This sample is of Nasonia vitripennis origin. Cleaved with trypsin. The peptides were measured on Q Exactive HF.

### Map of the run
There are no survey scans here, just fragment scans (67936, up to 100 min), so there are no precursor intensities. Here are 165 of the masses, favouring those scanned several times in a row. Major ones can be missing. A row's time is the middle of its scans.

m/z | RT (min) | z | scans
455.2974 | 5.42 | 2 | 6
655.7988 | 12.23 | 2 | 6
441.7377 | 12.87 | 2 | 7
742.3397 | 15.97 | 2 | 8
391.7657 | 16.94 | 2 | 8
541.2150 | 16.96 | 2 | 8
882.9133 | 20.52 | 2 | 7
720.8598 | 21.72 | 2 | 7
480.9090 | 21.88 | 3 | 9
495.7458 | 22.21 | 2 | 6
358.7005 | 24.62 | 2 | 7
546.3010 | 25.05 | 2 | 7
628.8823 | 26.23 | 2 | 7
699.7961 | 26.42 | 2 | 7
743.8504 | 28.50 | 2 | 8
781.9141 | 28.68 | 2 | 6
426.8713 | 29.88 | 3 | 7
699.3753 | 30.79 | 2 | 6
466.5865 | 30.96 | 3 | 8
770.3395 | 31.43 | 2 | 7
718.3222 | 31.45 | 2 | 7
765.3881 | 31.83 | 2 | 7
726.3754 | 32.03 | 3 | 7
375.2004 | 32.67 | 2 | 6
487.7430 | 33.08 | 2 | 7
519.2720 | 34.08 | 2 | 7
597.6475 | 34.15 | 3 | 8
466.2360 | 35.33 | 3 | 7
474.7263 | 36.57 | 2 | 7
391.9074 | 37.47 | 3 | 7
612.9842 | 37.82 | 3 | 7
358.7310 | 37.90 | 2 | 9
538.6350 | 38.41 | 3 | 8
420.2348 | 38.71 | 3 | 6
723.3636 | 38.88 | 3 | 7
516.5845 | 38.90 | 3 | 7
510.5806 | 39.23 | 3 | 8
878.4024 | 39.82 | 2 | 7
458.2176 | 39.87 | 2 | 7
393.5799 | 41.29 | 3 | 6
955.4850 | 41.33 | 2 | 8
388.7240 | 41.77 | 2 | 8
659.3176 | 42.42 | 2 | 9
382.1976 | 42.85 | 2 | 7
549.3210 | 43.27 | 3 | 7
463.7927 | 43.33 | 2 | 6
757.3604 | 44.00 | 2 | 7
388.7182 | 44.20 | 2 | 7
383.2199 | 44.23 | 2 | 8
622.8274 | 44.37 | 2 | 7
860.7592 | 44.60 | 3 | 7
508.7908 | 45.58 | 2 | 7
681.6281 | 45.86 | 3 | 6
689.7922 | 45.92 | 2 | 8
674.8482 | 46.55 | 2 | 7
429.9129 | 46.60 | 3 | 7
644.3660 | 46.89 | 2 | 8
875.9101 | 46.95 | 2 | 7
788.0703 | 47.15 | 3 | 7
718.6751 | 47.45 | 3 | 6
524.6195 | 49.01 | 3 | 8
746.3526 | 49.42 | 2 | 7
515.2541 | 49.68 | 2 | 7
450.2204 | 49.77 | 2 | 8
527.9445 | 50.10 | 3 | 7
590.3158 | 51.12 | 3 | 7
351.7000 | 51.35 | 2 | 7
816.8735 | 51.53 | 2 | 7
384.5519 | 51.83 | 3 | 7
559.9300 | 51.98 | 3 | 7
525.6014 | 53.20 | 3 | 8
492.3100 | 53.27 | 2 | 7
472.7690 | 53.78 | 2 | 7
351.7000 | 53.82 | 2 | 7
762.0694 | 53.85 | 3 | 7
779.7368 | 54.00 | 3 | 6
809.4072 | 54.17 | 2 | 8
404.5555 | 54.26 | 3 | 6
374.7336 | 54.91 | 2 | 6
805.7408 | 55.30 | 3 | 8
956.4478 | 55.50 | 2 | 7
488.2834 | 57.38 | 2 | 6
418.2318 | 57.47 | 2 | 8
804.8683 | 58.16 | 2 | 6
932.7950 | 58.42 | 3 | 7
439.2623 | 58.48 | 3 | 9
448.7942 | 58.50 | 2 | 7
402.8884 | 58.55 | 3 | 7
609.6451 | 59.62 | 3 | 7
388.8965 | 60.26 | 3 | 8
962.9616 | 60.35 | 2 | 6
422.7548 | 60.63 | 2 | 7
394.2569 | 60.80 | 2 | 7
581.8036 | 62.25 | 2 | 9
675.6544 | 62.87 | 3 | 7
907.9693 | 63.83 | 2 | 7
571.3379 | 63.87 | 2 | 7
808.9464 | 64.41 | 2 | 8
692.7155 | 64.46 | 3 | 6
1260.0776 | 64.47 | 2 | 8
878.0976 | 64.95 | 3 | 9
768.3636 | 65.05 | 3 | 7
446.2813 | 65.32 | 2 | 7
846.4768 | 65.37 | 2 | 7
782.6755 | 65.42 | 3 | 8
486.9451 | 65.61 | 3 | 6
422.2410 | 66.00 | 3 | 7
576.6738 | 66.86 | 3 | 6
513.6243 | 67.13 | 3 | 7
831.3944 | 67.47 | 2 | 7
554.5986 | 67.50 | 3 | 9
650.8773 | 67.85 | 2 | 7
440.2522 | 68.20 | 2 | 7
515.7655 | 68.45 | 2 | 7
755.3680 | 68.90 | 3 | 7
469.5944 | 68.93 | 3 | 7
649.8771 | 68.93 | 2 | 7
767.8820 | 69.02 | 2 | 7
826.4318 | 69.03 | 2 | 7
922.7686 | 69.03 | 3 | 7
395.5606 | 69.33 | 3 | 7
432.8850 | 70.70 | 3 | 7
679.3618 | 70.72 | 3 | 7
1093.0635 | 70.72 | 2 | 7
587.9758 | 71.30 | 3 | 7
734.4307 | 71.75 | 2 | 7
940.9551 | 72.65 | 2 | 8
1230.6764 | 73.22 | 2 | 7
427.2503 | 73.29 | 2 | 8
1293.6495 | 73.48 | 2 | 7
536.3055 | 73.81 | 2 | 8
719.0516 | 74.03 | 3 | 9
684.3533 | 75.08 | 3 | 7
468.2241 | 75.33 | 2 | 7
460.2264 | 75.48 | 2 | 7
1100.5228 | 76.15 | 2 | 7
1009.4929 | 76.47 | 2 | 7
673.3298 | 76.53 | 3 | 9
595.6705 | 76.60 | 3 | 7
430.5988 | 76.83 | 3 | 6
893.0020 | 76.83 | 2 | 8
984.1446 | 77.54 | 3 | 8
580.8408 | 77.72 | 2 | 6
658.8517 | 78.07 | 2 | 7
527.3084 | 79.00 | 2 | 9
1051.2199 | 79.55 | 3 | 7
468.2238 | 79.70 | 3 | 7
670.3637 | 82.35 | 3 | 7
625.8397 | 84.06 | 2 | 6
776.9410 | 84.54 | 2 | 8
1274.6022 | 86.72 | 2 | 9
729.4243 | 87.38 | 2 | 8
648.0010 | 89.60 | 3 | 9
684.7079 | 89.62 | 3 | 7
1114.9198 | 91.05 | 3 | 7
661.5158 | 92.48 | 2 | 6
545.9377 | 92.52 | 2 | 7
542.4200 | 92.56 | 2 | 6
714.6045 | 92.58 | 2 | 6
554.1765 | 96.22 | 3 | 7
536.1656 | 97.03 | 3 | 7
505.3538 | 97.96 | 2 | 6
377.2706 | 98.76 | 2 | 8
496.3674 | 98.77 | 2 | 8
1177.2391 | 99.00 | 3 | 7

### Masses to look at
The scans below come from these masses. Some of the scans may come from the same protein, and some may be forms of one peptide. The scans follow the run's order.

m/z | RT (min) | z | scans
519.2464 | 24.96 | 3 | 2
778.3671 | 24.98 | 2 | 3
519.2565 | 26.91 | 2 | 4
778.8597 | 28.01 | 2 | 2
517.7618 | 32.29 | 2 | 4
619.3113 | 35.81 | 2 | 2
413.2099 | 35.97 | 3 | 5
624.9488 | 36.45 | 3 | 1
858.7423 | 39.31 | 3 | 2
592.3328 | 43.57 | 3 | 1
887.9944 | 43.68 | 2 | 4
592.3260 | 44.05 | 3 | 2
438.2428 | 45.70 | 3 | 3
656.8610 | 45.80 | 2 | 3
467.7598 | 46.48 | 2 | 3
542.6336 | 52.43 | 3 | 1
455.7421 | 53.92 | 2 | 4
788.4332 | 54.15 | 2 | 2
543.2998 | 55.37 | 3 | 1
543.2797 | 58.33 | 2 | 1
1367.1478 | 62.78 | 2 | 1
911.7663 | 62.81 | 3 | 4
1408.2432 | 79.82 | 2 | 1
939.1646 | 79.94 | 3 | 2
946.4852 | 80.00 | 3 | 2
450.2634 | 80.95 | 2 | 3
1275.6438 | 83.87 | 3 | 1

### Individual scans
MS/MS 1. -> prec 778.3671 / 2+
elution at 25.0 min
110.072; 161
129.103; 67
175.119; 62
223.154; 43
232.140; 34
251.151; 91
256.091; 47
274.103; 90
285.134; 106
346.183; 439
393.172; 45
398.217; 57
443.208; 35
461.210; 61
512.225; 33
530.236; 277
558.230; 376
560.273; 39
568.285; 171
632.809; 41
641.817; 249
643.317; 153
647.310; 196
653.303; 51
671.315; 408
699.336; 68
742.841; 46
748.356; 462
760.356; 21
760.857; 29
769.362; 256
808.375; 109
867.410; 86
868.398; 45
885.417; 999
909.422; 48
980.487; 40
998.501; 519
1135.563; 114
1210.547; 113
What each peak is:
mz,ion
175.12,y1 +R
232.14,y2 +G
346.18,y3 +N
461.21,y4 +D
560.27,y5 +V
647.31,y6 +S
748.36,y7 +T
885.42,y8 +H
443.21,y8(2+)
998.50,y9 +L
1135.56,y10 +H
568.29,y10(2+)
641.82,y11(2+) +F
699.34,y12(2+) +D
742.84,y13(2+) +S
274.10,b3 +ASD
558.23,b5 +FH
671.32,b6 +L
808.38,b7 +H
909.42,b8 +T
1210.55,b11 +SVD
867.41,y8-18
868.40,y8-17
980.49,y9-18
632.81,y11-18(2+)
256.09,b3-18
653.30,b6-18
530.24,a5
643.32,a6
769.36,prec-18(2+)
223.15,int(HL-28)
251.15,int(HL)
285.13,int(FH)
398.22,int(FHL)
110.07,imm. H
Proposed sequence: ASDFHLHTSVDNGR - 99%
Protein: Voltage-dependent anion-selective channel protein 3 (100120516, A0A7M7GKF6)

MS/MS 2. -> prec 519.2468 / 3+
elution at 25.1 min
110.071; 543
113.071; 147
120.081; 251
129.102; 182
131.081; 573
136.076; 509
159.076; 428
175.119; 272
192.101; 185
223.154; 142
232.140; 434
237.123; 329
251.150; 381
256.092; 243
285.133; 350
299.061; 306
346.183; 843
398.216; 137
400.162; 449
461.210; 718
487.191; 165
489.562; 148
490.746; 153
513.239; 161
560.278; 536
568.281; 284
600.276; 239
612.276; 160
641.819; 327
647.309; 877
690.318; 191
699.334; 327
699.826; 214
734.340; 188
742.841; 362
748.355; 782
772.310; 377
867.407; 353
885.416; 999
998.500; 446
The same neutral mass as scan 1, in a different charge state and at about the same time. Shared peaks include scan 1's y6, y7, y8, y9, y10(2+), y11(2+), y12(2+) and y13(2+).
What each peak is:
mz,ion
175.12,y1 +R
232.14,y2 +G
346.18,y3 +N
461.21,y4 +D
560.28,y5 +V
647.31,y6 +S
748.36,y7 +T
885.42,y8 +H
998.50,y9 +L
568.28,y10(2+) +H
641.82,y11(2+) +F
699.33,y12(2+) +D
742.84,y13(2+) +S
159.08,b2 +AS
867.41,y8-18
490.75,y9-18(2+)
734.34,y13-17(2+)
256.09,b3-18
131.08,a2
513.24,prec-18(3+)
223.15,int(HL-28)
251.15,int(HL)
285.13,int(FH)
398.22,int(FHL)
400.16,int(DFH)
487.19,int(SDFH)
110.07,imm. H
120.08,imm. F
Proposed sequence: ASDFHLHTSVDNGR - 99%
Protein: Voltage-dependent anion-selective channel protein 3 (100120516, A0A7M7GKF6)

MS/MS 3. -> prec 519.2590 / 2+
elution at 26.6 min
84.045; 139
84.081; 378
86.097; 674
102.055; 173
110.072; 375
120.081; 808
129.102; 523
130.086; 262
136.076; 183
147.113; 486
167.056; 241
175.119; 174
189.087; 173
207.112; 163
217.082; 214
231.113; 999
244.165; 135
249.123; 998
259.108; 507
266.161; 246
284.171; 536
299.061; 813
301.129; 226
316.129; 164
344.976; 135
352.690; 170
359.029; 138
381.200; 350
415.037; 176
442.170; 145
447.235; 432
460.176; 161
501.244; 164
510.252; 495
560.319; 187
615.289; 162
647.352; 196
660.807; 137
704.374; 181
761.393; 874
What each peak is:
mz,ion
147.11,y1 +K
284.17,y2 +H
447.24,y3 +Y
560.32,y4 +I
647.35,y5 +S
704.37,y6 +G
352.69,y6(2+)
761.39,y7 +G
381.20,y7(2+)
129.10,y1-18
130.09,y1-17
266.16,y2-18
259.11,b2-18
316.13,b3-18
102.06,a1
249.12,a2
510.25,prec-18(2+)
301.13,int(YH)
501.24,int(SIYH)
84.05,imm. E-18
84.08,imm. K-17
86.10,imm. L/I
110.07,imm. H
120.08,imm. F
136.08,imm. Y
Proposed sequence: EFGGSIYHK - 90%
Protein: Voltage-dependent anion-selective channel protein 3 (100120516, A0A7M7GKF6)

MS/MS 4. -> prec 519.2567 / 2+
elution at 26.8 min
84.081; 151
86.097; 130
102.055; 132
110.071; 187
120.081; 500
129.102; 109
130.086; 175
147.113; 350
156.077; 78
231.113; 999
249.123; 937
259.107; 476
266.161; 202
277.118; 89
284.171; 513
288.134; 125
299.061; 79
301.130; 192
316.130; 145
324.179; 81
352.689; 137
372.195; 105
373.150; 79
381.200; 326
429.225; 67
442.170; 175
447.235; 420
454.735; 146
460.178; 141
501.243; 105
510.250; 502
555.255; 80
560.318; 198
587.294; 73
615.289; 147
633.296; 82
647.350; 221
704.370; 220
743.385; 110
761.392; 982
Same precursor as scan 3 and at about the same time. Shared peaks include that scan's y2, y3, y4, y5, y6, y6(2+), y7 and y7(2+).
What each peak is:
mz,ion
147.11,y1 +K
284.17,y2 +H
447.24,y3 +Y
560.32,y4 +I
647.35,y5 +S
324.18,y5(2+)
704.37,y6 +G
352.69,y6(2+)
761.39,y7 +G
381.20,y7(2+)
454.74,y8(2+) +F
277.12,b2 +EF
129.10,y1-18
130.09,y1-17
266.16,y2-18
429.23,y3-18
743.39,y7-18
372.20,y7-18(2+)
259.11,b2-18
316.13,b3-18
373.15,b4-18
460.18,b5-18
102.06,a1
249.12,a2
510.25,prec-18(2+)
301.13,int(YH)
501.24,int(SIYH)
84.08,imm. K-17
86.10,imm. L/I
110.07,imm. H
120.08,imm. F
Proposed sequence: EFGGSIYHK - 99%
Protein: Voltage-dependent anion-selective channel protein 3 (100120516, A0A7M7GKF6)

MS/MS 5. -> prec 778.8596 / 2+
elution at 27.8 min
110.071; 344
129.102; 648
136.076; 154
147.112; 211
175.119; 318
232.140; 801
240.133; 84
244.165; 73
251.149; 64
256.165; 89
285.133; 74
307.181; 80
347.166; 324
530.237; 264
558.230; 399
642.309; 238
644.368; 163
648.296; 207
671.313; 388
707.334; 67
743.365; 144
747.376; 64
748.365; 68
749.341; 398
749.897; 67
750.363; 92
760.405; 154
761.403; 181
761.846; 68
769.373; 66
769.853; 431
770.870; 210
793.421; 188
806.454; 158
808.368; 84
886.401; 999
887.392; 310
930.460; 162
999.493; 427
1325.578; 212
Against scan 1, this peptide measures about 0.98 Da heavier. Shared peaks include that scan's b5, b6, b7, y1 and y2. Shifted by that mass: that scan's y3 to 347.17, y6 to 648.30, y7 to 749.34, y8 to 886.40, y9 to 999.49.
What each peak is:
mz,ion
175.12,y1 +R
232.14,y2 +G
347.17,y3 +N[+0.9840]
648.30,y6 +SVD
749.34,y7 +T
886.40,y8 +H
999.49,y9 +L
642.31,y11(2+) +FH
558.23,b5
671.31,b6 +L
808.37,b7 +H
1325.58,b12
530.24,a5
769.85,prec-18(2+)
251.15,int(HL)
285.13,int(FH)
110.07,imm. H
Proposed sequence: ASDFHLHTSVDN[+0.9840]GR - 99%
Protein: Voltage-dependent anion-selective channel protein 3 (100120516, A0A7M7GKF6)

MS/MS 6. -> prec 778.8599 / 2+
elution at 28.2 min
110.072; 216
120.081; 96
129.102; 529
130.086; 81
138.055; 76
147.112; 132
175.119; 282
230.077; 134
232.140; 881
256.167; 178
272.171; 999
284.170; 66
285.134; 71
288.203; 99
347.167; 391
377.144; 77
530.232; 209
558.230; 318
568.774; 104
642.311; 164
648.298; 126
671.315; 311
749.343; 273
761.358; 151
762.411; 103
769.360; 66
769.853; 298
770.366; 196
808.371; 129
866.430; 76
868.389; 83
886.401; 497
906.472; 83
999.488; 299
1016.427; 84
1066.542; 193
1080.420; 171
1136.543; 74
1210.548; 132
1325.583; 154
The same precursor as scan 5 and at about the same time. Shared peaks include scan 5's y1, y2, y3, y6, y7, y8, y9 and y11(2+).
What each peak is:
mz,ion
175.12,y1 +R
232.14,y2 +G
347.17,y3 +N[+0.9840]
648.30,y6 +SVD
749.34,y7 +T
886.40,y8 +H
999.49,y9 +L
1136.54,y10 +H
568.77,y10(2+)
642.31,y11(2+) +F
558.23,b5
671.32,b6 +L
808.37,b7 +H
1210.55,b11
1325.58,b12 +N[+0.9840]
868.39,y8-18
530.23,a5
769.85,prec-18(2+)
285.13,int(FH)
110.07,imm. H
120.08,imm. F
Proposed sequence: ASDFHLHTSVDN[+0.9840]GR - 99%
Protein: Voltage-dependent anion-selective channel protein 3 (100120516, A0A7M7GKF6)

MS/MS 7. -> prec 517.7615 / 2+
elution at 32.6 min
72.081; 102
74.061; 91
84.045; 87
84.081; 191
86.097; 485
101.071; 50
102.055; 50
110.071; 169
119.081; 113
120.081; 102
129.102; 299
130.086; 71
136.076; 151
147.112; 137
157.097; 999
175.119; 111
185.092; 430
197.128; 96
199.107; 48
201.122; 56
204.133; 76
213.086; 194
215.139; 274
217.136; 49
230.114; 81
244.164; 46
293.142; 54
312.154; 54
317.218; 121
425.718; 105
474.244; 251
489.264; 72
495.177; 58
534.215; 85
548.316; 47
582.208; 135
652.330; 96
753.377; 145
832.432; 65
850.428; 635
What each peak is:
mz,ion
147.11,y1 +K
204.13,y2 +G
317.22,y3 +L
489.26,y5 +GD
652.33,y6 +Y
753.38,y7 +T
850.43,y8 +P
425.72,y8(2+)
474.24,y9(2+) +P
185.09,b2 +SP
129.10,y1-18
130.09,y1-17
157.10,a2
199.11,int(PT)
534.22,int(PTYGD)
74.06,imm. T
84.08,imm. K-17
86.10,imm. L/I
136.08,imm. Y
Proposed sequence: SPPTYGDLGK - 99%
Protein: Voltage-dependent anion-selective channel protein 3 (100120516, A0A7M7GKF6)

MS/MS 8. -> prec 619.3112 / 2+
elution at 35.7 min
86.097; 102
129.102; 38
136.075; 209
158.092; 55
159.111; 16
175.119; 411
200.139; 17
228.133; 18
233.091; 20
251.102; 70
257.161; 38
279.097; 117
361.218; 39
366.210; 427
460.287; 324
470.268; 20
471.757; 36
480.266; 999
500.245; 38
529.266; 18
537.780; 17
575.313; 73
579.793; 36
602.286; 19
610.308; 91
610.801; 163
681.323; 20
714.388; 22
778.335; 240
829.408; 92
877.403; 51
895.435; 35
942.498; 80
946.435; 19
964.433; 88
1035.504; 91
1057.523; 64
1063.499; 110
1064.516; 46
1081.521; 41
What each peak is:
mz,ion
175.12,y1 +R
361.22,y3 +SV
460.29,y4 +V
575.31,y5 +D
366.21,y6(2+) +R
480.27,y8(2+) +LD
537.78,y9(2+) +D
279.10,b2 +YD
778.34,b6
877.40,b7 +V
964.43,b8 +S
1063.50,b9 +V
158.09,y1-17
257.16,y2-17
714.39,y6-17
829.41,y7-17
942.50,y8-17
471.76,y8-17(2+)
1057.52,y9-17
529.27,y9-17(2+)
251.10,a2
1035.50,a9
610.31,prec-18(2+)
610.80,prec-17(2+)
500.25,int(DLDR)
86.10,imm. L/I
136.08,imm. Y
Proposed sequence: YDLDRDVSVR - 99%
Protein: Voltage-dependent anion-selective channel protein 3 (100120516, A0A7M7GKF6)

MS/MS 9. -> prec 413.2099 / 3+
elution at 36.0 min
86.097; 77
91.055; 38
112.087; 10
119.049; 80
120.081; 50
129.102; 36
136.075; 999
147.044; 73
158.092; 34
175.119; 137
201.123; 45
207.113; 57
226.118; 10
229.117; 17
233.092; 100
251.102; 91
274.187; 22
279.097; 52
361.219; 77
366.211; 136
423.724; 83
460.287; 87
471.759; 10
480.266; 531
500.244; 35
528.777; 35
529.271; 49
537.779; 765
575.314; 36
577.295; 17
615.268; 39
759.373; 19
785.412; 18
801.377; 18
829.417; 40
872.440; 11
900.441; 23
The same neutral mass as scan 8, at another charge and at about the same time. Recurring here: scan 8's b2, y1, y3, y4, y5, y6(2+), y8(2+) and y9(2+).
What each peak is:
mz,ion
175.12,y1 +R
274.19,y2 +V
361.22,y3 +S
460.29,y4 +V
575.31,y5 +D
366.21,y6(2+) +R
423.72,y7(2+) +D
480.27,y8(2+) +L
537.78,y9(2+) +D
279.10,b2 +YD
158.09,y1-17
829.42,y7-17
528.78,y9-18(2+)
529.27,y9-17(2+)
251.10,a2
201.12,int(DL-28)
229.12,int(DL)
500.24,int(DLDR)
86.10,imm. L/I
112.09,imm. R-17
136.08,imm. Y
Proposed sequence: YDLDRDVSVR - 99%
Protein: Voltage-dependent anion-selective channel protein 3 (100120516, A0A7M7GKF6)

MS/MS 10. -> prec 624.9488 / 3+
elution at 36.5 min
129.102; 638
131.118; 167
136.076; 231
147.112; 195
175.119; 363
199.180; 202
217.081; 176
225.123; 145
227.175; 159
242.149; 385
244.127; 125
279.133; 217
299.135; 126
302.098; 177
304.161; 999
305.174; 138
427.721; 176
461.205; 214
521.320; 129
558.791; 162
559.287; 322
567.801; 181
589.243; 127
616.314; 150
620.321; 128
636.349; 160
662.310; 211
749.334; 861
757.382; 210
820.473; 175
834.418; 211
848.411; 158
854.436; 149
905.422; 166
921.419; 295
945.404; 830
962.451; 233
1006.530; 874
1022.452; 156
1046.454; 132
What each peak is:
mz,ion
147.11,y1 +K
662.31,y6
749.33,y7 +S
848.41,y8 +V
905.42,y9 +G
962.45,y10 +G
217.08,b2 +TD
589.24,b6
129.10,y1-18
Proposed sequence: TDSGVEFSSGGVSNQDTGK picked at isotope +1 - 90%
Protein: Voltage-dependent anion-selective channel protein 3 (100120516, A0A7M7GKF6)

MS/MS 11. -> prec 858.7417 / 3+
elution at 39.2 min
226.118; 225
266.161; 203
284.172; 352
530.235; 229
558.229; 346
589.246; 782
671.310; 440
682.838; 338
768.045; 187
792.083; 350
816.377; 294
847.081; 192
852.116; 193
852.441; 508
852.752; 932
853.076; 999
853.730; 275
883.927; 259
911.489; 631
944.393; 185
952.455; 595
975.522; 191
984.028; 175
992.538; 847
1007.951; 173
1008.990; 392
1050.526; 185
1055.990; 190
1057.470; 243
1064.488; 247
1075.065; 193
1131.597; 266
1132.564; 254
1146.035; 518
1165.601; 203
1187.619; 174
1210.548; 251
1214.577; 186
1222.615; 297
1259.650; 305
Compared with scan 1, the neutral mass is about 1018.48 Da heavier. Recurring here: that scan's b5, b6 and b11. Moved by the same mass, divided by the ion's charge: scan 1's y8(2+) to 952.46 (y17(2+) here).
What each peak is:
mz,ion
284.17,y2 +HK
682.84,y12(2+)
883.93,y16(2+)
952.46,y17(2+) +H
1008.99,y18(2+) +L
558.23,b5
671.31,b6 +L
1210.55,b11
1007.95,b19(2+)
1064.49,b20(2+) +I
1146.04,b21(2+) +Y
266.16,y2-18
1055.99,b20-17(2+)
530.24,a5
Proposed sequence: ASDFHLHTSVDNGREFGGSIYHK - 90%
Protein: Voltage-dependent anion-selective channel protein 3 (100120516, A0A7M7GKF6)

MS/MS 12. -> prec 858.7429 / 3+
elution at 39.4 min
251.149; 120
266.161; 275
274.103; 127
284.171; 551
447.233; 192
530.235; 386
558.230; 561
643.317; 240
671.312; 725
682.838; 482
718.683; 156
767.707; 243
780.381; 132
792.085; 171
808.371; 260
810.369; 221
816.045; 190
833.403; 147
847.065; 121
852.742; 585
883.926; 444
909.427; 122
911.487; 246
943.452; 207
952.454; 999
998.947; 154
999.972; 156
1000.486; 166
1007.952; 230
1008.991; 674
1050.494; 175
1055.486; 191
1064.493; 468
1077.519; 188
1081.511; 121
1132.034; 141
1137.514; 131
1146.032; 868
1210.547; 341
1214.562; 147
The same precursor as scan 11 and at about the same time. Shared peaks include that scan's b19(2+), b20(2+), b21(2+), y2, y12(2+), y16(2+), y17(2+) and y18(2+).
What each peak is:
mz,ion
284.17,y2 +HK
447.23,y3 +Y
682.84,y12(2+)
833.40,y15(2+) +SVD
883.93,y16(2+) +T
952.45,y17(2+) +H
1008.99,y18(2+) +L
1077.52,y19(2+) +H
767.71,y20(3+) +F
274.10,b3 +ASD
558.23,b5 +FH
671.31,b6 +L
808.37,b7 +H
909.43,b8 +T
1210.55,b11 +SVD
1007.95,b19(2+)
1064.49,b20(2+) +I
1146.03,b21(2+) +Y
1214.56,b22(2+) +H
266.16,y2-18
943.45,y17-18(2+)
1000.49,y18-17(2+)
998.95,b19-18(2+)
1055.49,b20-18(2+)
1137.51,b21-17(2+)
530.24,a5
643.32,a6
780.38,a7
852.74,prec-18(3+)
251.15,int(HL)
Proposed sequence: ASDFHLHTSVDNGREFGGSIYHK - 99%
Protein: Voltage-dependent anion-selective channel protein 3 (100120516, A0A7M7GKF6)

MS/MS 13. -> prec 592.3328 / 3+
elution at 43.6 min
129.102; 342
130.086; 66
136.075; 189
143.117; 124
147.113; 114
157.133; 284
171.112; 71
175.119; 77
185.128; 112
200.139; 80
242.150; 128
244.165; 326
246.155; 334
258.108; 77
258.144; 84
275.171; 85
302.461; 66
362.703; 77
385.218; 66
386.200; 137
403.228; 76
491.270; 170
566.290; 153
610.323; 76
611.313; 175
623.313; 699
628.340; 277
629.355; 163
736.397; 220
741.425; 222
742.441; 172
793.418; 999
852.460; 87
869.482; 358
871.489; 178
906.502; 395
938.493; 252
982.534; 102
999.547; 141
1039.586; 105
What each peak is:
mz,ion
147.11,y1 +K
275.17,y2 +Q
403.23,y3 +Q
566.29,y4 +Y
623.31,y5 +G
736.40,y6 +L
793.42,y7 +G
906.50,y8 +I
200.14,b2 +AK
628.34,b6
741.43,b7 +L
869.48,b8 +Q
1039.59,b10 +IG
129.10,y1-18
130.09,y1-17
258.14,y2-17
385.22,y3-18
386.20,y3-17
610.32,b6-18
611.31,b6-17
362.70,b7-17(2+)
143.12,int(IG-28)
171.11,int(IG)
242.15,int(QL)
136.08,imm. Y
Proposed sequence: AKVNSQLQIGLGYQQK - 99%
Protein: Voltage-dependent anion-selective channel protein 3 (100120516, A0A7M7GKF6)

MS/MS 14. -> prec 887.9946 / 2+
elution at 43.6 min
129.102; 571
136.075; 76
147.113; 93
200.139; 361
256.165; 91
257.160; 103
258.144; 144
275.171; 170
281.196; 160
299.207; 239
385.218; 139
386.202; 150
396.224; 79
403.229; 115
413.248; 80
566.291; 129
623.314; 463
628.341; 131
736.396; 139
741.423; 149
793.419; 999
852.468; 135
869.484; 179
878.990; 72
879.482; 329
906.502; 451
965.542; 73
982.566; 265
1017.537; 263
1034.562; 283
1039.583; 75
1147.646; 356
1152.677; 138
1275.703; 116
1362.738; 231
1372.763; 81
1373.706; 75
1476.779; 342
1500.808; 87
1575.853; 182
The same neutral mass as scan 13, in a different charge state and at about the same time. Recurring here: scan 13's y1, y2, y3, y4, y5, y6, y7 and y8.
What each peak is:
mz,ion
147.11,y1 +K
275.17,y2 +Q
403.23,y3 +Q
566.29,y4 +Y
623.31,y5 +G
736.40,y6 +L
793.42,y7 +G
906.50,y8 +I
1034.56,y9 +Q
1147.65,y10 +L
1275.70,y11 +Q
1362.74,y12 +S
1476.78,y13 +N
1575.85,y14 +V
852.47,y15(2+) +K
200.14,b2 +AK
299.21,b3 +V
413.25,b4 +N
628.34,b6 +SQ
741.42,b7 +L
869.48,b8 +Q
982.57,b9 +I
1039.58,b10 +G
1152.68,b11 +L
1372.76,b13 +GY
1500.81,b14 +Q
129.10,y1-18
257.16,y2-18
258.14,y2-17
385.22,y3-18
386.20,y3-17
1017.54,y9-17
281.20,b3-18
396.22,b4-17
965.54,b9-17
878.99,prec-18(2+)
879.48,prec-17(2+)
136.08,imm. Y
Proposed sequence: AKVNSQLQIGLGYQQK - 99%
Protein: Voltage-dependent anion-selective channel protein 3 (100120516, A0A7M7GKF6)

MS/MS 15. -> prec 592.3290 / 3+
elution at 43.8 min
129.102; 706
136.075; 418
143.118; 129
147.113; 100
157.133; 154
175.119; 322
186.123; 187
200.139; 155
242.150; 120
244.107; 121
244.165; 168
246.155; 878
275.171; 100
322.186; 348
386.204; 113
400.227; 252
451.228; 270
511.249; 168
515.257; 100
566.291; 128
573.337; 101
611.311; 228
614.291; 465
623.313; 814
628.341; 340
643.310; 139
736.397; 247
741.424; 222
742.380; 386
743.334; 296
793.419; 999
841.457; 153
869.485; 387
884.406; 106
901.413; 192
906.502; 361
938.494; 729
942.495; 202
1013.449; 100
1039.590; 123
Same neutral mass as scan 14, in a different charge state and at about the same time. Shared peaks include scan 14's b10, y1, y2, y4, y5, y6, y7 and y8.
What each peak is:
mz,ion
147.11,y1 +K
275.17,y2 +Q
566.29,y4 +YQ
623.31,y5 +G
736.40,y6 +L
793.42,y7 +G
906.50,y8 +I
200.14,b2 +AK
628.34,b6
741.42,b7 +L
869.49,b8 +Q
1039.59,b10 +IG
129.10,y1-18
386.20,y3-17
611.31,b6-17
242.15,int(QL)
136.08,imm. Y
Proposed sequence: AKVNSQLQIGLGYQQK - 99%
Protein: Voltage-dependent anion-selective channel protein 3 (100120516, A0A7M7GKF6)

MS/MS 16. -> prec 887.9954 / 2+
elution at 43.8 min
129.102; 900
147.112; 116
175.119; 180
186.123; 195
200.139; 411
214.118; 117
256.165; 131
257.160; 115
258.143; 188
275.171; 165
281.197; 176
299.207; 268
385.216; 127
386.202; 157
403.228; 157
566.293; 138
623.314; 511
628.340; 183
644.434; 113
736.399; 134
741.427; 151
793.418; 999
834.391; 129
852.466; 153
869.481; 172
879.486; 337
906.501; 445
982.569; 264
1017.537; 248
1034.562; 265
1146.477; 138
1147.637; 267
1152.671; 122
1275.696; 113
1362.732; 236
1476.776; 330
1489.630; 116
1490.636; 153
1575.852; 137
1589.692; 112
The same neutral mass as scan 13, at another charge and at about the same time. Shared peaks include that scan's y1, y2, y3, y4, y5, y6, y7 and y8.
What each peak is:
mz,ion
147.11,y1 +K
275.17,y2 +Q
403.23,y3 +Q
566.29,y4 +Y
623.31,y5 +G
736.40,y6 +L
793.42,y7 +G
906.50,y8 +I
1034.56,y9 +Q
1147.64,y10 +L
1275.70,y11 +Q
1362.73,y12 +S
1476.78,y13 +N
1575.85,y14 +V
852.47,y15(2+) +K
200.14,b2 +AK
299.21,b3 +V
628.34,b6 +NSQ
741.43,b7 +L
869.48,b8 +Q
982.57,b9 +I
1152.67,b11 +GL
129.10,y1-18
257.16,y2-18
258.14,y2-17
385.22,y3-18
386.20,y3-17
1017.54,y9-17
281.20,b3-18
879.49,prec-17(2+)
186.12,int(VN-28)
214.12,int(VN)
Proposed sequence: AKVNSQLQIGLGYQQK - 99%
Protein: Voltage-dependent anion-selective channel protein 3 (100120516, A0A7M7GKF6)

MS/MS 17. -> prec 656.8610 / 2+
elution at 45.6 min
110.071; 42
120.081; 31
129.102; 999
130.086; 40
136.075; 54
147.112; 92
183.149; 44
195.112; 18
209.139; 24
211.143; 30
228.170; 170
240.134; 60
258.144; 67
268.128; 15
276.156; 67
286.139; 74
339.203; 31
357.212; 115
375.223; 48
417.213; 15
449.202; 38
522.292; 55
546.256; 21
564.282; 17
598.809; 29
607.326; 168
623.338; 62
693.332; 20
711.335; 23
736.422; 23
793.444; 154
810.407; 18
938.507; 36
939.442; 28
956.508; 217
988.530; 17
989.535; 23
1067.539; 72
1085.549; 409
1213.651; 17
What each peak is:
mz,ion
147.11,y1 +K
276.16,y2 +E
375.22,y3 +V
522.29,y4 +F
623.34,y5 +T
736.42,y6 +L
793.44,y7 +G
956.51,y8 +Y
1085.55,y9 +E
1213.65,y10 +K
607.33,y10(2+)
228.17,b2 +VK
357.21,b3 +E
129.10,y1-18
130.09,y1-17
258.14,y2-18
1067.54,y9-18
598.81,y10-17(2+)
211.14,b2-17
339.20,b3-18
120.08,imm. F
136.08,imm. Y
Proposed sequence: VKEYGLTFVEK - 99%
Protein: Voltage-dependent anion-selective channel protein 3 (100120516, A0A7M7GKF6)

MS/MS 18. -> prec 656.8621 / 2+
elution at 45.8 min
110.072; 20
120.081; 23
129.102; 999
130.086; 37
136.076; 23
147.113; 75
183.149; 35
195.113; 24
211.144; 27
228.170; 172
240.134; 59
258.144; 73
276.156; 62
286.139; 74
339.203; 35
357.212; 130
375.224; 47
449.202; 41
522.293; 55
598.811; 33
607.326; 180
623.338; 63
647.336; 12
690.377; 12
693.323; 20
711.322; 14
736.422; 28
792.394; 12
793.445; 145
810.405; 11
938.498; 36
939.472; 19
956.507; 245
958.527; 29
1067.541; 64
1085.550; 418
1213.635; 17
The same precursor as scan 17 and at about the same time. The peaks in common include scan 17's y4, y5, y6, y7, y8, y9, y10 and y10(2+).
What each peak is:
mz,ion
147.11,y1 +K
276.16,y2 +E
375.22,y3 +V
522.29,y4 +F
623.34,y5 +T
736.42,y6 +L
793.45,y7 +G
956.51,y8 +Y
1085.55,y9 +E
1213.64,y10 +K
607.33,y10(2+)
228.17,b2 +VK
357.21,b3 +E
690.38,b6 +YGL
938.50,b8 +TF
129.10,y1-18
130.09,y1-17
258.14,y2-18
939.47,y8-17
1067.54,y9-18
598.81,y10-17(2+)
211.14,b2-17
339.20,b3-18
120.08,imm. F
136.08,imm. Y
Proposed sequence: VKEYGLTFVEK - 99%
Protein: Voltage-dependent anion-selective channel protein 3 (100120516, A0A7M7GKF6)

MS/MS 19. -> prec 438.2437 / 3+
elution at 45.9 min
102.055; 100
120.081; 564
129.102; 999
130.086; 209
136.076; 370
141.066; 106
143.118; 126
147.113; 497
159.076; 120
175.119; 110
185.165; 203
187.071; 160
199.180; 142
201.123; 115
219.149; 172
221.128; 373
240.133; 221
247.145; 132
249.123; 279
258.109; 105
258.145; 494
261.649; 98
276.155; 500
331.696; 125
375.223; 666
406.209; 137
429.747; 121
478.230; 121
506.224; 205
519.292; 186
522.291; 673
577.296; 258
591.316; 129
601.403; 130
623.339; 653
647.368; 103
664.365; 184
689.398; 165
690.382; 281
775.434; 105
The same neutral mass as scan 18, at another charge and at about the same time. Shared peaks include scan 18's b6, y1, y2, y3, y4 and y5.
What each peak is:
mz,ion
147.11,y1 +K
276.16,y2 +E
375.22,y3 +V
522.29,y4 +F
261.65,y4(2+)
623.34,y5 +T
577.30,b5
690.38,b6 +L
129.10,y1-18
130.09,y1-17
258.15,y2-18
775.43,y7-18
219.15,int(FV-28)
221.13,int(TF-28)
247.15,int(FV)
249.12,int(TF)
478.23,int(KEYG)
102.06,imm. E
120.08,imm. F
136.08,imm. Y
Proposed sequence: VKEYGLTFVEK - 99%
Protein: Voltage-dependent anion-selective channel protein 3 (100120516, A0A7M7GKF6)

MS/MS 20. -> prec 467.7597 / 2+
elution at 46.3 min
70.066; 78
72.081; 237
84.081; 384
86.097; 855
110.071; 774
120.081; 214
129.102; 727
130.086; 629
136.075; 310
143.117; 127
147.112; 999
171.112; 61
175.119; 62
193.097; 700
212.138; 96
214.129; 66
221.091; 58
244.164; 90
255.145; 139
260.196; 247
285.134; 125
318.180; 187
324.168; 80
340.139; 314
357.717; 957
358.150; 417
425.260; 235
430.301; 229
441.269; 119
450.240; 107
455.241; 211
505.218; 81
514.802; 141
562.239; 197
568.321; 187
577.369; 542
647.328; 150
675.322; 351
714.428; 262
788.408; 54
What each peak is:
mz,ion
147.11,y1 +K
260.20,y2 +L
430.30,y4 +GL
577.37,y5 +F
714.43,y6 +H
357.72,y6(2+)
221.09,b2 +GY
358.15,b3 +H
505.22,b4 +F
562.24,b5 +G
675.32,b6 +L
788.41,b7 +L
129.10,y1-18
130.09,y1-17
340.14,b3-18
193.10,a2
647.33,a6
143.12,int(GL-28)
171.11,int(GL)
285.13,int(HF)
318.18,int(FGL)
455.24,int(HFGL)
84.08,imm. K-17
86.10,imm. L/I
110.07,imm. H
120.08,imm. F
136.08,imm. Y
Proposed sequence: GYHFGLLK - 99%
Protein: Voltage-dependent anion-selective channel protein 3 (100120516, A0A7M7GKF6)

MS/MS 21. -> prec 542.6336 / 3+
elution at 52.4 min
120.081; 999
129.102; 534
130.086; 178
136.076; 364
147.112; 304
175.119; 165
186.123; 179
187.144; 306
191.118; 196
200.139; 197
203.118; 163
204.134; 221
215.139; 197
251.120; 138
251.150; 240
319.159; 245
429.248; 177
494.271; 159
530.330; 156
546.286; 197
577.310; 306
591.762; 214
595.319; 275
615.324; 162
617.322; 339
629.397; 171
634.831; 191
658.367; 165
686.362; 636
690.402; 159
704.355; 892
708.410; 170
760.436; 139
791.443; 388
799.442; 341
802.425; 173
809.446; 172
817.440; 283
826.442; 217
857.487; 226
What each peak is:
mz,ion
147.11,y1 +K
204.13,y2 +G
319.16,y3 +D
546.29,y5 +NI
617.32,y6 +A
704.36,y7 +S
817.44,y8 +L
251.15,b2 +LH
494.27,b5 +SGV
595.32,b6 +T
809.45,b8 +LT
129.10,y1-18
130.09,y1-17
186.12,y2-18
577.31,b6-18
791.44,b8-18
187.14,int(TL-28)
215.14,int(TL)
Proposed sequence: LHSGVTLTLSANIDGK - 99%
Protein: Voltage-dependent anion-selective channel protein 3 (100120516, A0A7M7GKF6)

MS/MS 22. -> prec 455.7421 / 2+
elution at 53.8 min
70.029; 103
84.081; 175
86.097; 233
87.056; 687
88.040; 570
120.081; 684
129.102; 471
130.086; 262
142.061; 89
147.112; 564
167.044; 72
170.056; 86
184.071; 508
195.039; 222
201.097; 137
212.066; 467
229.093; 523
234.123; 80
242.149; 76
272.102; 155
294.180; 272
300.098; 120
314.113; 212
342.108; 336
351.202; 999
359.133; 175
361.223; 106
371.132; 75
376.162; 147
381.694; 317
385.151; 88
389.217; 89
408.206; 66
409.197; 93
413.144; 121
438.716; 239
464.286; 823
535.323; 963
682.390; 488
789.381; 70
What each peak is:
mz,ion
147.11,y1 +K
294.18,y2 +F
351.20,y3 +G
464.29,y4 +L
535.32,y5 +A
682.39,y6 +F
229.09,b2 +NN
376.16,b3 +F
129.10,y1-18
130.09,y1-17
212.07,b2-17
359.13,b3-17
87.06,a1
201.10,a2
242.15,int(ALG)
389.22,int(FALG)
84.08,imm. K-17
86.10,imm. L/I
120.08,imm. F
Proposed sequence: NNFALGFK - 99%
Protein: Voltage-dependent anion-selective channel protein 3 (100120516, A0A7M7GKF6)

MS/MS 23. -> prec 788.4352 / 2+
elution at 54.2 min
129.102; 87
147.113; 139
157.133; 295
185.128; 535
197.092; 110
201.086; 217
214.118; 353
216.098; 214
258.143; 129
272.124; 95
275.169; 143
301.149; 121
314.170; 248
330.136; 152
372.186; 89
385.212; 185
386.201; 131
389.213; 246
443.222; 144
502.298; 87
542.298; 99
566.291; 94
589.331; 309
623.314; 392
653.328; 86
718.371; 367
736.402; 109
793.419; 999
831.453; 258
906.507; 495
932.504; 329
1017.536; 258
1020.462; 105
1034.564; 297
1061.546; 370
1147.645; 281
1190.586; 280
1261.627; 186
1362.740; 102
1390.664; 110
Compared with scan 15, the neutral mass is about 199.11 Da lighter. Recurring here: scan 15's y1, y2, y4, y5, y6, y7 and y8.
What each peak is:
mz,ion
147.11,y1 +K
275.17,y2 +Q
566.29,y4 +YQ
623.31,y5 +G
736.40,y6 +L
793.42,y7 +G
906.51,y8 +I
1034.56,y9 +Q
1147.65,y10 +L
1362.74,y12 +SQ
214.12,b2 +VN
301.15,b3 +S
542.30,b5 +QL
129.10,y1-18
258.14,y2-17
386.20,y3-17
1017.54,y9-17
197.09,b2-17
653.33,b6-17
216.10,int(SQ)
443.22,int(NSQL)
Proposed sequence: VNSQLQIGLGYQQK - 90%
Protein: Voltage-dependent anion-selective channel protein 3 (100120516, A0A7M7GKF6)
Likely interfering peptide: LAEAEETIESLNQK (2+), giving b2 185.13, b3 314.17, y3 389.21, y4 502.30, y5 589.33, y6 718.37, y7 831.45, y8 932.50, y9 1061.55, y10 1190.59, y11 1261.63, y12 1390.66

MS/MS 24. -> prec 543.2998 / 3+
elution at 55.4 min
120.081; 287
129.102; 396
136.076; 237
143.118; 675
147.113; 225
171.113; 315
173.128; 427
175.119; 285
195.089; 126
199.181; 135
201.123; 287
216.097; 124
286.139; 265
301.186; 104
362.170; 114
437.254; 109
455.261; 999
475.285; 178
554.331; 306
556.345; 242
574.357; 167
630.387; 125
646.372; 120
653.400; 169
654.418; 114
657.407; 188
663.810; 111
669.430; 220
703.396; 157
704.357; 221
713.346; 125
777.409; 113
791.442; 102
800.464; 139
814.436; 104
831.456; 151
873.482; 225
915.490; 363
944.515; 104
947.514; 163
What each peak is:
mz,ion
147.11,y1 +K
704.36,y7
129.10,y1-18
791.44,b8-18
Proposed sequence: LHSGVTLTLSANIDGK picked at isotope +2 - 60%
Protein: Voltage-dependent anion-selective channel protein 3 (100120516, A0A7M7GKF6), if the peptide is right

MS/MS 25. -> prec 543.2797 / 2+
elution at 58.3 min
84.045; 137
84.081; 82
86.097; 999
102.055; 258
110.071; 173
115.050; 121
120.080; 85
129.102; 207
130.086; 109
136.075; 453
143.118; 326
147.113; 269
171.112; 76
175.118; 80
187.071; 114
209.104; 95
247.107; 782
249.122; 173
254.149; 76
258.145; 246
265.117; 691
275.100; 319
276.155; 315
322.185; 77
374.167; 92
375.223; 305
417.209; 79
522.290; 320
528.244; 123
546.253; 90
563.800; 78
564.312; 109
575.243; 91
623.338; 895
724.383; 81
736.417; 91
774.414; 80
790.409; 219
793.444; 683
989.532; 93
Against scan 17, this peptide measures about 227.16 Da lighter. The peaks in common include scan 17's y1, y2, y3, y4, y5, y6 and y7.
What each peak is:
mz,ion
147.11,y1 +K
276.16,y2 +E
375.22,y3 +V
522.29,y4 +F
623.34,y5 +T
736.42,y6 +L
793.44,y7 +G
129.10,y1-18
130.09,y1-17
258.15,y2-18
275.10,b2-18
546.25,b5-18
102.06,a1
265.12,a2
143.12,int(GL-28)
171.11,int(GL)
249.12,int(TF)
84.05,imm. E-18
84.08,imm. K-17
86.10,imm. L/I
120.08,imm. F
136.08,imm. Y
Proposed sequence: EYGLTFVEK - 99%
Protein: Voltage-dependent anion-selective channel protein 3 (100120516, A0A7M7GKF6)

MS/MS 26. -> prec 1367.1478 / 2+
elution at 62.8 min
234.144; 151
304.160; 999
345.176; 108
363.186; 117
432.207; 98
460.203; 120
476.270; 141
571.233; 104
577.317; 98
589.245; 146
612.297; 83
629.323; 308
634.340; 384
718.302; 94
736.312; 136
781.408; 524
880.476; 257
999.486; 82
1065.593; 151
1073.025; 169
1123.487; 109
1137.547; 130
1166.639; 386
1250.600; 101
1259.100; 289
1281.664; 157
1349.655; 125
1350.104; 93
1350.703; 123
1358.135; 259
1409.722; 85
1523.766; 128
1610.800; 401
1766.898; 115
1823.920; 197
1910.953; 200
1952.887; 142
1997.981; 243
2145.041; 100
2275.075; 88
What each peak is:
mz,ion
234.14,y2 +SK
363.19,y3 +E
476.27,y4 +L
577.32,y5 +T
634.34,y6 +G
781.41,y7 +F
880.48,y8 +V
1065.59,y10 +GK
1166.64,y11 +T
1281.66,y12 +D
1409.72,y13 +Q
1523.77,y14 +N
1610.80,y15 +S
1766.90,y17 +GV
1823.92,y18 +G
1910.95,y19 +S
1997.98,y20 +S
999.49,y20(2+)
2145.04,y21 +F
1073.03,y21(2+)
1137.55,y22(2+) +E
1259.10,y25(2+) +SGV
460.20,b5
589.25,b6 +E
736.31,b7 +F
1123.49,b12
1952.89,b20
345.18,y3-18
571.23,b6-18
718.30,b7-18
432.21,a5
1358.14,prec-18(2+)
Proposed sequence: TDSGVEFSSGGVSNQDTGKVFGTLESK - 99%
Protein: Voltage-dependent anion-selective channel protein 3 (100120516, A0A7M7GKF6)

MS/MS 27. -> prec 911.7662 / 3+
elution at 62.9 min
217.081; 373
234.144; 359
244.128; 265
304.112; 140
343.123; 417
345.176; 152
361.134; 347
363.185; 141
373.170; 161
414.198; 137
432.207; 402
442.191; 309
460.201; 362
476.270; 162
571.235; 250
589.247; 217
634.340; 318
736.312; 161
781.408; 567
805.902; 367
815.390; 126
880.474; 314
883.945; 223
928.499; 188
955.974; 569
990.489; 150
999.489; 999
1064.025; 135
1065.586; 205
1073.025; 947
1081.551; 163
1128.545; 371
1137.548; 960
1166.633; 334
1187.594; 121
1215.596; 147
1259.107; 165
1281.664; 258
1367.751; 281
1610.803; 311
The same neutral mass as scan 26, at another charge and at about the same time. Shared peaks include that scan's y10, y11, y12, y15, y20(2+), y21(2+), y22(2+) and y25(2+).
What each peak is:
mz,ion
234.14,y2 +SK
363.19,y3 +E
476.27,y4 +L
634.34,y6 +GT
781.41,y7 +F
880.47,y8 +V
1065.59,y10 +GK
1166.63,y11 +T
1281.66,y12 +D
1610.80,y15 +SNQ
805.90,y15(2+)
883.95,y17(2+) +GV
955.97,y19(2+) +SG
999.49,y20(2+) +S
1073.03,y21(2+) +F
1137.55,y22(2+) +E
1215.60,y24(2+) +GV
1259.11,y25(2+) +S
217.08,b2 +TD
304.11,b3 +S
361.13,b4 +G
460.20,b5 +V
589.25,b6 +E
736.31,b7 +F
345.18,y3-18
990.49,y20-18(2+)
1064.03,y21-18(2+)
1128.55,y22-18(2+)
343.12,b4-18
442.19,b5-18
571.24,b6-18
432.21,a5
244.13,int(SGV)
373.17,int(SGVE)
Proposed sequence: TDSGVEFSSGGVSNQDTGKVFGTLESK - 99%
Protein: Voltage-dependent anion-selective channel protein 3 (100120516, A0A7M7GKF6)

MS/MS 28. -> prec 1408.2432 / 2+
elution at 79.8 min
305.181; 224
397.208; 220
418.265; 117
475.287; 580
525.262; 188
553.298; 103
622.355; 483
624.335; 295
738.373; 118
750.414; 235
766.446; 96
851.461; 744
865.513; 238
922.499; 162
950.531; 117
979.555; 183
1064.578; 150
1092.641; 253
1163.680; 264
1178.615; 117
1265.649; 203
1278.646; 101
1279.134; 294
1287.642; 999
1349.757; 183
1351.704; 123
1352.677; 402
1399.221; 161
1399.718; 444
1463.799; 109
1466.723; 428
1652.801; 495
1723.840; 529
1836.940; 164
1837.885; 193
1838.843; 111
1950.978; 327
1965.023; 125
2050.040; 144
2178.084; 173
What each peak is:
mz,ion
305.18,y3 +GTK
418.27,y4 +L
475.29,y5 +G
622.36,y6 +F
750.41,y7 +Q
851.46,y8 +T
950.53,y9 +V
1064.58,y10 +N
1178.62,y11 +N
1265.65,y12 +S
1352.68,y13 +S
1466.72,y14 +N
1652.80,y15 +W
1723.84,y16 +A
1950.98,y18 +NL
2050.04,y19 +V
2178.08,y21 +GA
1287.64,y25(2+)
1351.70,y26(2+) +K
766.45,b8
865.51,b9 +V
979.56,b10 +N
1092.64,b11 +L
1163.68,b12 +A
1349.76,b13 +W
1463.80,b14 +N
1965.02,b19
1278.65,y25-18(2+)
1279.13,y25-17(2+)
1399.72,prec-17(2+)
397.21,int(PGLE)
525.26,int(PGLEGA)
Proposed sequence: IKPGLEGAVNLAWNSSNNVTQFGLGTK - 99%
Protein: Voltage-dependent anion-selective channel protein 3 (100120516, A0A7M7GKF6)

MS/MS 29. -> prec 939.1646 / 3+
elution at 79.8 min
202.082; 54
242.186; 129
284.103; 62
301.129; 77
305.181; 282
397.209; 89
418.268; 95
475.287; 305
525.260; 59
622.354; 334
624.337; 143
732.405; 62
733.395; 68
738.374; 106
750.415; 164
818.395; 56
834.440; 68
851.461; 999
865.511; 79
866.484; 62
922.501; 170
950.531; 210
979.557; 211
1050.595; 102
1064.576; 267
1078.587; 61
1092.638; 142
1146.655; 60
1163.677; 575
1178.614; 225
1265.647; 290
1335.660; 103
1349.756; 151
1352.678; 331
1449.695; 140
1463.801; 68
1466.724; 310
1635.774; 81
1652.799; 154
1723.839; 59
The same neutral mass as scan 28, in a different charge state and at about the same time. Recurring here: scan 28's y9, y10, y11, y12, y13, y14, y15 and y16.
What each peak is:
mz,ion
305.18,y3 +GTK
418.27,y4 +L
475.29,y5 +G
622.35,y6 +F
750.42,y7 +Q
851.46,y8 +T
950.53,y9 +V
1064.58,y10 +N
1178.61,y11 +N
1265.65,y12 +S
1352.68,y13 +S
1466.72,y14 +N
1652.80,y15 +W
1723.84,y16 +A
242.19,b2 +IK
865.51,b9
979.56,b10 +N
1092.64,b11 +L
1163.68,b12 +A
1349.76,b13 +W
1463.80,b14 +N
732.41,b14(2+)
834.44,y8-17
1335.66,y13-17
1449.70,y14-17
1635.77,y15-17
818.40,y15-17(2+)
1146.66,b12-17
202.08,int(NS)
301.13,int(WN)
397.21,int(PGLE)
Proposed sequence: IKPGLEGAVNLAWNSSNNVTQFGLGTK - 99%
Protein: Voltage-dependent anion-selective channel protein 3 (100120516, A0A7M7GKF6)

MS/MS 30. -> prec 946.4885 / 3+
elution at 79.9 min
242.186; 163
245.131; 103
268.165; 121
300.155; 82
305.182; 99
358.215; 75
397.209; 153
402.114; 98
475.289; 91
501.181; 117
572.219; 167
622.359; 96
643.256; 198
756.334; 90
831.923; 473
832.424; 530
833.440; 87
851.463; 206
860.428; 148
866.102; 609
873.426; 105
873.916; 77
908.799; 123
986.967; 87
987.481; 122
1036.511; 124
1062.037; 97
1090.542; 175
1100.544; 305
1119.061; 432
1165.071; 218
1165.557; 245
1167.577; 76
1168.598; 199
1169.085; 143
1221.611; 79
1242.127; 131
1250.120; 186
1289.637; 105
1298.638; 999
What each peak is: none
Proposed sequence: no confident match

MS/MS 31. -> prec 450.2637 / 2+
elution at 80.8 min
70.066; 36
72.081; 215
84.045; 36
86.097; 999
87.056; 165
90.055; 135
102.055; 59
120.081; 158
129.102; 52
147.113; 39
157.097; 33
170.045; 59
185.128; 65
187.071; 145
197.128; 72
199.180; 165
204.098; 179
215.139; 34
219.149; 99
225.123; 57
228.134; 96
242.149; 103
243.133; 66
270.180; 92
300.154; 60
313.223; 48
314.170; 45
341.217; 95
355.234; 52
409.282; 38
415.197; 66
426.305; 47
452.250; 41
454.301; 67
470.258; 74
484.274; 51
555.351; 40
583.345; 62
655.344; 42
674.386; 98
What each peak is:
mz,ion
90.06,y1 +A
204.10,y2 +N
157.10,b2 +VG
270.18,b3 +L
341.22,b4 +A
454.30,b5 +L
583.35,b6 +E
187.07,y2-17
300.15,y3-17
129.10,a2
313.22,a4
426.31,a5
555.35,a6
185.13,int(LA)
215.14,int(LE-28)
225.12,int(LE-18)
228.13,int(LN)
242.15,int(GLA)
243.13,int(LE)
314.17,int(ALE)
355.23,int(GLAL)
470.26,int(LELN)
72.08,imm. V
84.05,imm. E-18
86.10,imm. L/I
87.06,imm. N
102.06,imm. E
Proposed sequence: VGLALELNA - 99%
Protein: Voltage-dependent anion-selective channel protein 3 (100120516, A0A7M7GKF6)

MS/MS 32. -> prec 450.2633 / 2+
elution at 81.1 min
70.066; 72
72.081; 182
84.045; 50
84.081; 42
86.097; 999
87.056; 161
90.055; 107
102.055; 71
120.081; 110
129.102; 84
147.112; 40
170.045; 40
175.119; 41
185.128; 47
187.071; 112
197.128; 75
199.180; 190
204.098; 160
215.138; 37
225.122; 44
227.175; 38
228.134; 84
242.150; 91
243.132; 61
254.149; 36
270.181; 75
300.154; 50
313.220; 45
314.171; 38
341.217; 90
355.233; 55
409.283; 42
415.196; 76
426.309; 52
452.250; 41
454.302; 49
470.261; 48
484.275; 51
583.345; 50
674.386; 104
The same precursor as scan 31 and at about the same time. The peaks in common include scan 31's b3, b4, b5, b6, y1 and y2.
What each peak is:
mz,ion
90.06,y1 +A
204.10,y2 +N
270.18,b3 +VGL
341.22,b4 +A
454.30,b5 +L
583.35,b6 +E
187.07,y2-17
300.15,y3-17
129.10,a2
313.22,a4
426.31,a5
185.13,int(LA)
215.14,int(LE-28)
225.12,int(LE-18)
228.13,int(LN)
242.15,int(GLA)
243.13,int(LE)
314.17,int(ALE)
355.23,int(GLAL)
470.26,int(LELN)
72.08,imm. V
84.05,imm. E-18
86.10,imm. L/I
87.06,imm. N
102.06,imm. E
Proposed sequence: VGLALELNA - 99%
Protein: Voltage-dependent anion-selective channel protein 3 (100120516, A0A7M7GKF6)

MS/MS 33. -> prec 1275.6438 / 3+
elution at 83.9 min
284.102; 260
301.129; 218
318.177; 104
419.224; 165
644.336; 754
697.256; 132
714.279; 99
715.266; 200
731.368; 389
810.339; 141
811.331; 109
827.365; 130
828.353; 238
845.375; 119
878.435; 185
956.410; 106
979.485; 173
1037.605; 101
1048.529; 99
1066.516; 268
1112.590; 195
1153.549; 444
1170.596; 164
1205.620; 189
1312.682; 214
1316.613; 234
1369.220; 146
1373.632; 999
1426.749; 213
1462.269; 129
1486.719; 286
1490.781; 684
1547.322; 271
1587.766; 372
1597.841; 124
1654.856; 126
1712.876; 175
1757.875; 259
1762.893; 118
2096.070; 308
What each peak is:
mz,ion
318.18,y3 +GNK
419.22,y4 +T
644.34,y6 +PQ
731.37,y7 +S
878.44,y8 +F
979.49,y9 +T
1066.52,y10 +S
1153.55,y11 +S
1316.61,y12 +Y
1373.63,y13 +G
1587.77,y15 +TI
1757.88,y17 +GL
2096.07,y20 +PLQ
1048.53,y20(2+)
1112.59,y21(2+) +K
1205.62,y23(2+) +AD
1312.68,y25(2+) +TL
1369.22,y26(2+) +I
1426.75,y27(2+) +D
1462.27,y28(2+) +A
1490.78,y29(2+) +G
1547.32,y30(2+) +L
1597.84,y31(2+) +T
1654.86,y32(2+) +N
1762.89,y34(2+) +TD
301.13,b2 +WN
845.38,b7
1486.72,b14
284.10,b2-17
714.28,b6-18
715.27,b6-17
827.37,b7-18
828.35,b7-17
956.41,b9-17
Proposed sequence: WNTDNTLGADITLADKPLQGLTIGYSSTFSPQTGNK - 99%
Protein: Voltage-dependent anion-selective channel protein 3 (100120516, A0A7M7GKF6)

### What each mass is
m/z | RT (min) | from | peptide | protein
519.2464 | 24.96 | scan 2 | ASDFHLHTSVDNGR | Voltage-dependent anion-selective channel protein 3 (A0A7M7GKF6)
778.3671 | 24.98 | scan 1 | ASDFHLHTSVDNGR | Voltage-dependent anion-selective channel protein 3 (A0A7M7GKF6)
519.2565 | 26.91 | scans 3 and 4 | EFGGSIYHK | Voltage-dependent anion-selective channel protein 3 (A0A7M7GKF6)
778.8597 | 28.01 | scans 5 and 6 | ASDFHLHTSVDN[+0.9840]GR | Voltage-dependent anion-selective channel protein 3 (A0A7M7GKF6)
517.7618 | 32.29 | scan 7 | SPPTYGDLGK | Voltage-dependent anion-selective channel protein 3 (A0A7M7GKF6)
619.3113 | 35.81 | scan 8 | YDLDRDVSVR | Voltage-dependent anion-selective channel protein 3 (A0A7M7GKF6)
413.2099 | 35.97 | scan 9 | YDLDRDVSVR | Voltage-dependent anion-selective channel protein 3 (A0A7M7GKF6)
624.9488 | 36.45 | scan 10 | TDSGVEFSSGGVSNQDTGK picked at isotope +1 | Voltage-dependent anion-selective channel protein 3 (A0A7M7GKF6)
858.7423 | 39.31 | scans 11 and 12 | ASDFHLHTSVDNGREFGGSIYHK | Voltage-dependent anion-selective channel protein 3 (A0A7M7GKF6)
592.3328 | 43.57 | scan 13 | AKVNSQLQIGLGYQQK | Voltage-dependent anion-selective channel protein 3 (A0A7M7GKF6)
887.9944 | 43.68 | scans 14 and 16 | AKVNSQLQIGLGYQQK | Voltage-dependent anion-selective channel protein 3 (A0A7M7GKF6)
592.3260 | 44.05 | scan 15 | AKVNSQLQIGLGYQQK | Voltage-dependent anion-selective channel protein 3 (A0A7M7GKF6)
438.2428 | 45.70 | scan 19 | VKEYGLTFVEK | Voltage-dependent anion-selective channel protein 3 (A0A7M7GKF6)
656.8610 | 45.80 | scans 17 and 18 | VKEYGLTFVEK | Voltage-dependent anion-selective channel protein 3 (A0A7M7GKF6)
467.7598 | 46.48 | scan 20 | GYHFGLLK | Voltage-dependent anion-selective channel protein 3 (A0A7M7GKF6)
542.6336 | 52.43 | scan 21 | LHSGVTLTLSANIDGK | Voltage-dependent anion-selective channel protein 3 (A0A7M7GKF6)
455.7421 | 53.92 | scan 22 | NNFALGFK | Voltage-dependent anion-selective channel protein 3 (A0A7M7GKF6)
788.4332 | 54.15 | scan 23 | VNSQLQIGLGYQQK | Voltage-dependent anion-selective channel protein 3 (A0A7M7GKF6)
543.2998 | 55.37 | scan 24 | LHSGVTLTLSANIDGK picked at isotope +2 (uncertain) | Voltage-dependent anion-selective channel protein 3 (A0A7M7GKF6), if the peptide is right
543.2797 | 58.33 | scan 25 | EYGLTFVEK | Voltage-dependent anion-selective channel protein 3 (A0A7M7GKF6)
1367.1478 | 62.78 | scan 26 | TDSGVEFSSGGVSNQDTGKVFGTLESK | Voltage-dependent anion-selective channel protein 3 (A0A7M7GKF6)
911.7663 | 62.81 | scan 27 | TDSGVEFSSGGVSNQDTGKVFGTLESK | Voltage-dependent anion-selective channel protein 3 (A0A7M7GKF6)
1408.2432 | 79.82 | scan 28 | IKPGLEGAVNLAWNSSNNVTQFGLGTK | Voltage-dependent anion-selective channel protein 3 (A0A7M7GKF6)
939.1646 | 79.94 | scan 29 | IKPGLEGAVNLAWNSSNNVTQFGLGTK | Voltage-dependent anion-selective channel protein 3 (A0A7M7GKF6)
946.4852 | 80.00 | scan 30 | unknown | -
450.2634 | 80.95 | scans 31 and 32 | VGLALELNA | Voltage-dependent anion-selective channel protein 3 (A0A7M7GKF6)
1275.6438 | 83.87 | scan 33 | WNTDNTLGADITLADKPLQGLTIGYSSTFSPQTGNK | Voltage-dependent anion-selective channel protein 3 (A0A7M7GKF6)

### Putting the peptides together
- Scans 1, 2, 3, 4, 5, 6, 7, 8, 9, 10, 11, 12, 13, 14, 15, 16, 17, 18, 19, 20, 21, 22, 23, 25, 26, 27, 28, 29, 31, 32 and 33: 17 peptides of Voltage-dependent anion-selective channel protein 3 (100120516, A0A7M7GKF6). These scans cover residues 2-11, 20-27, 34-60, 63-109, 167-266 and 275-283 of its 283 residues. Scan 24 may belong here too.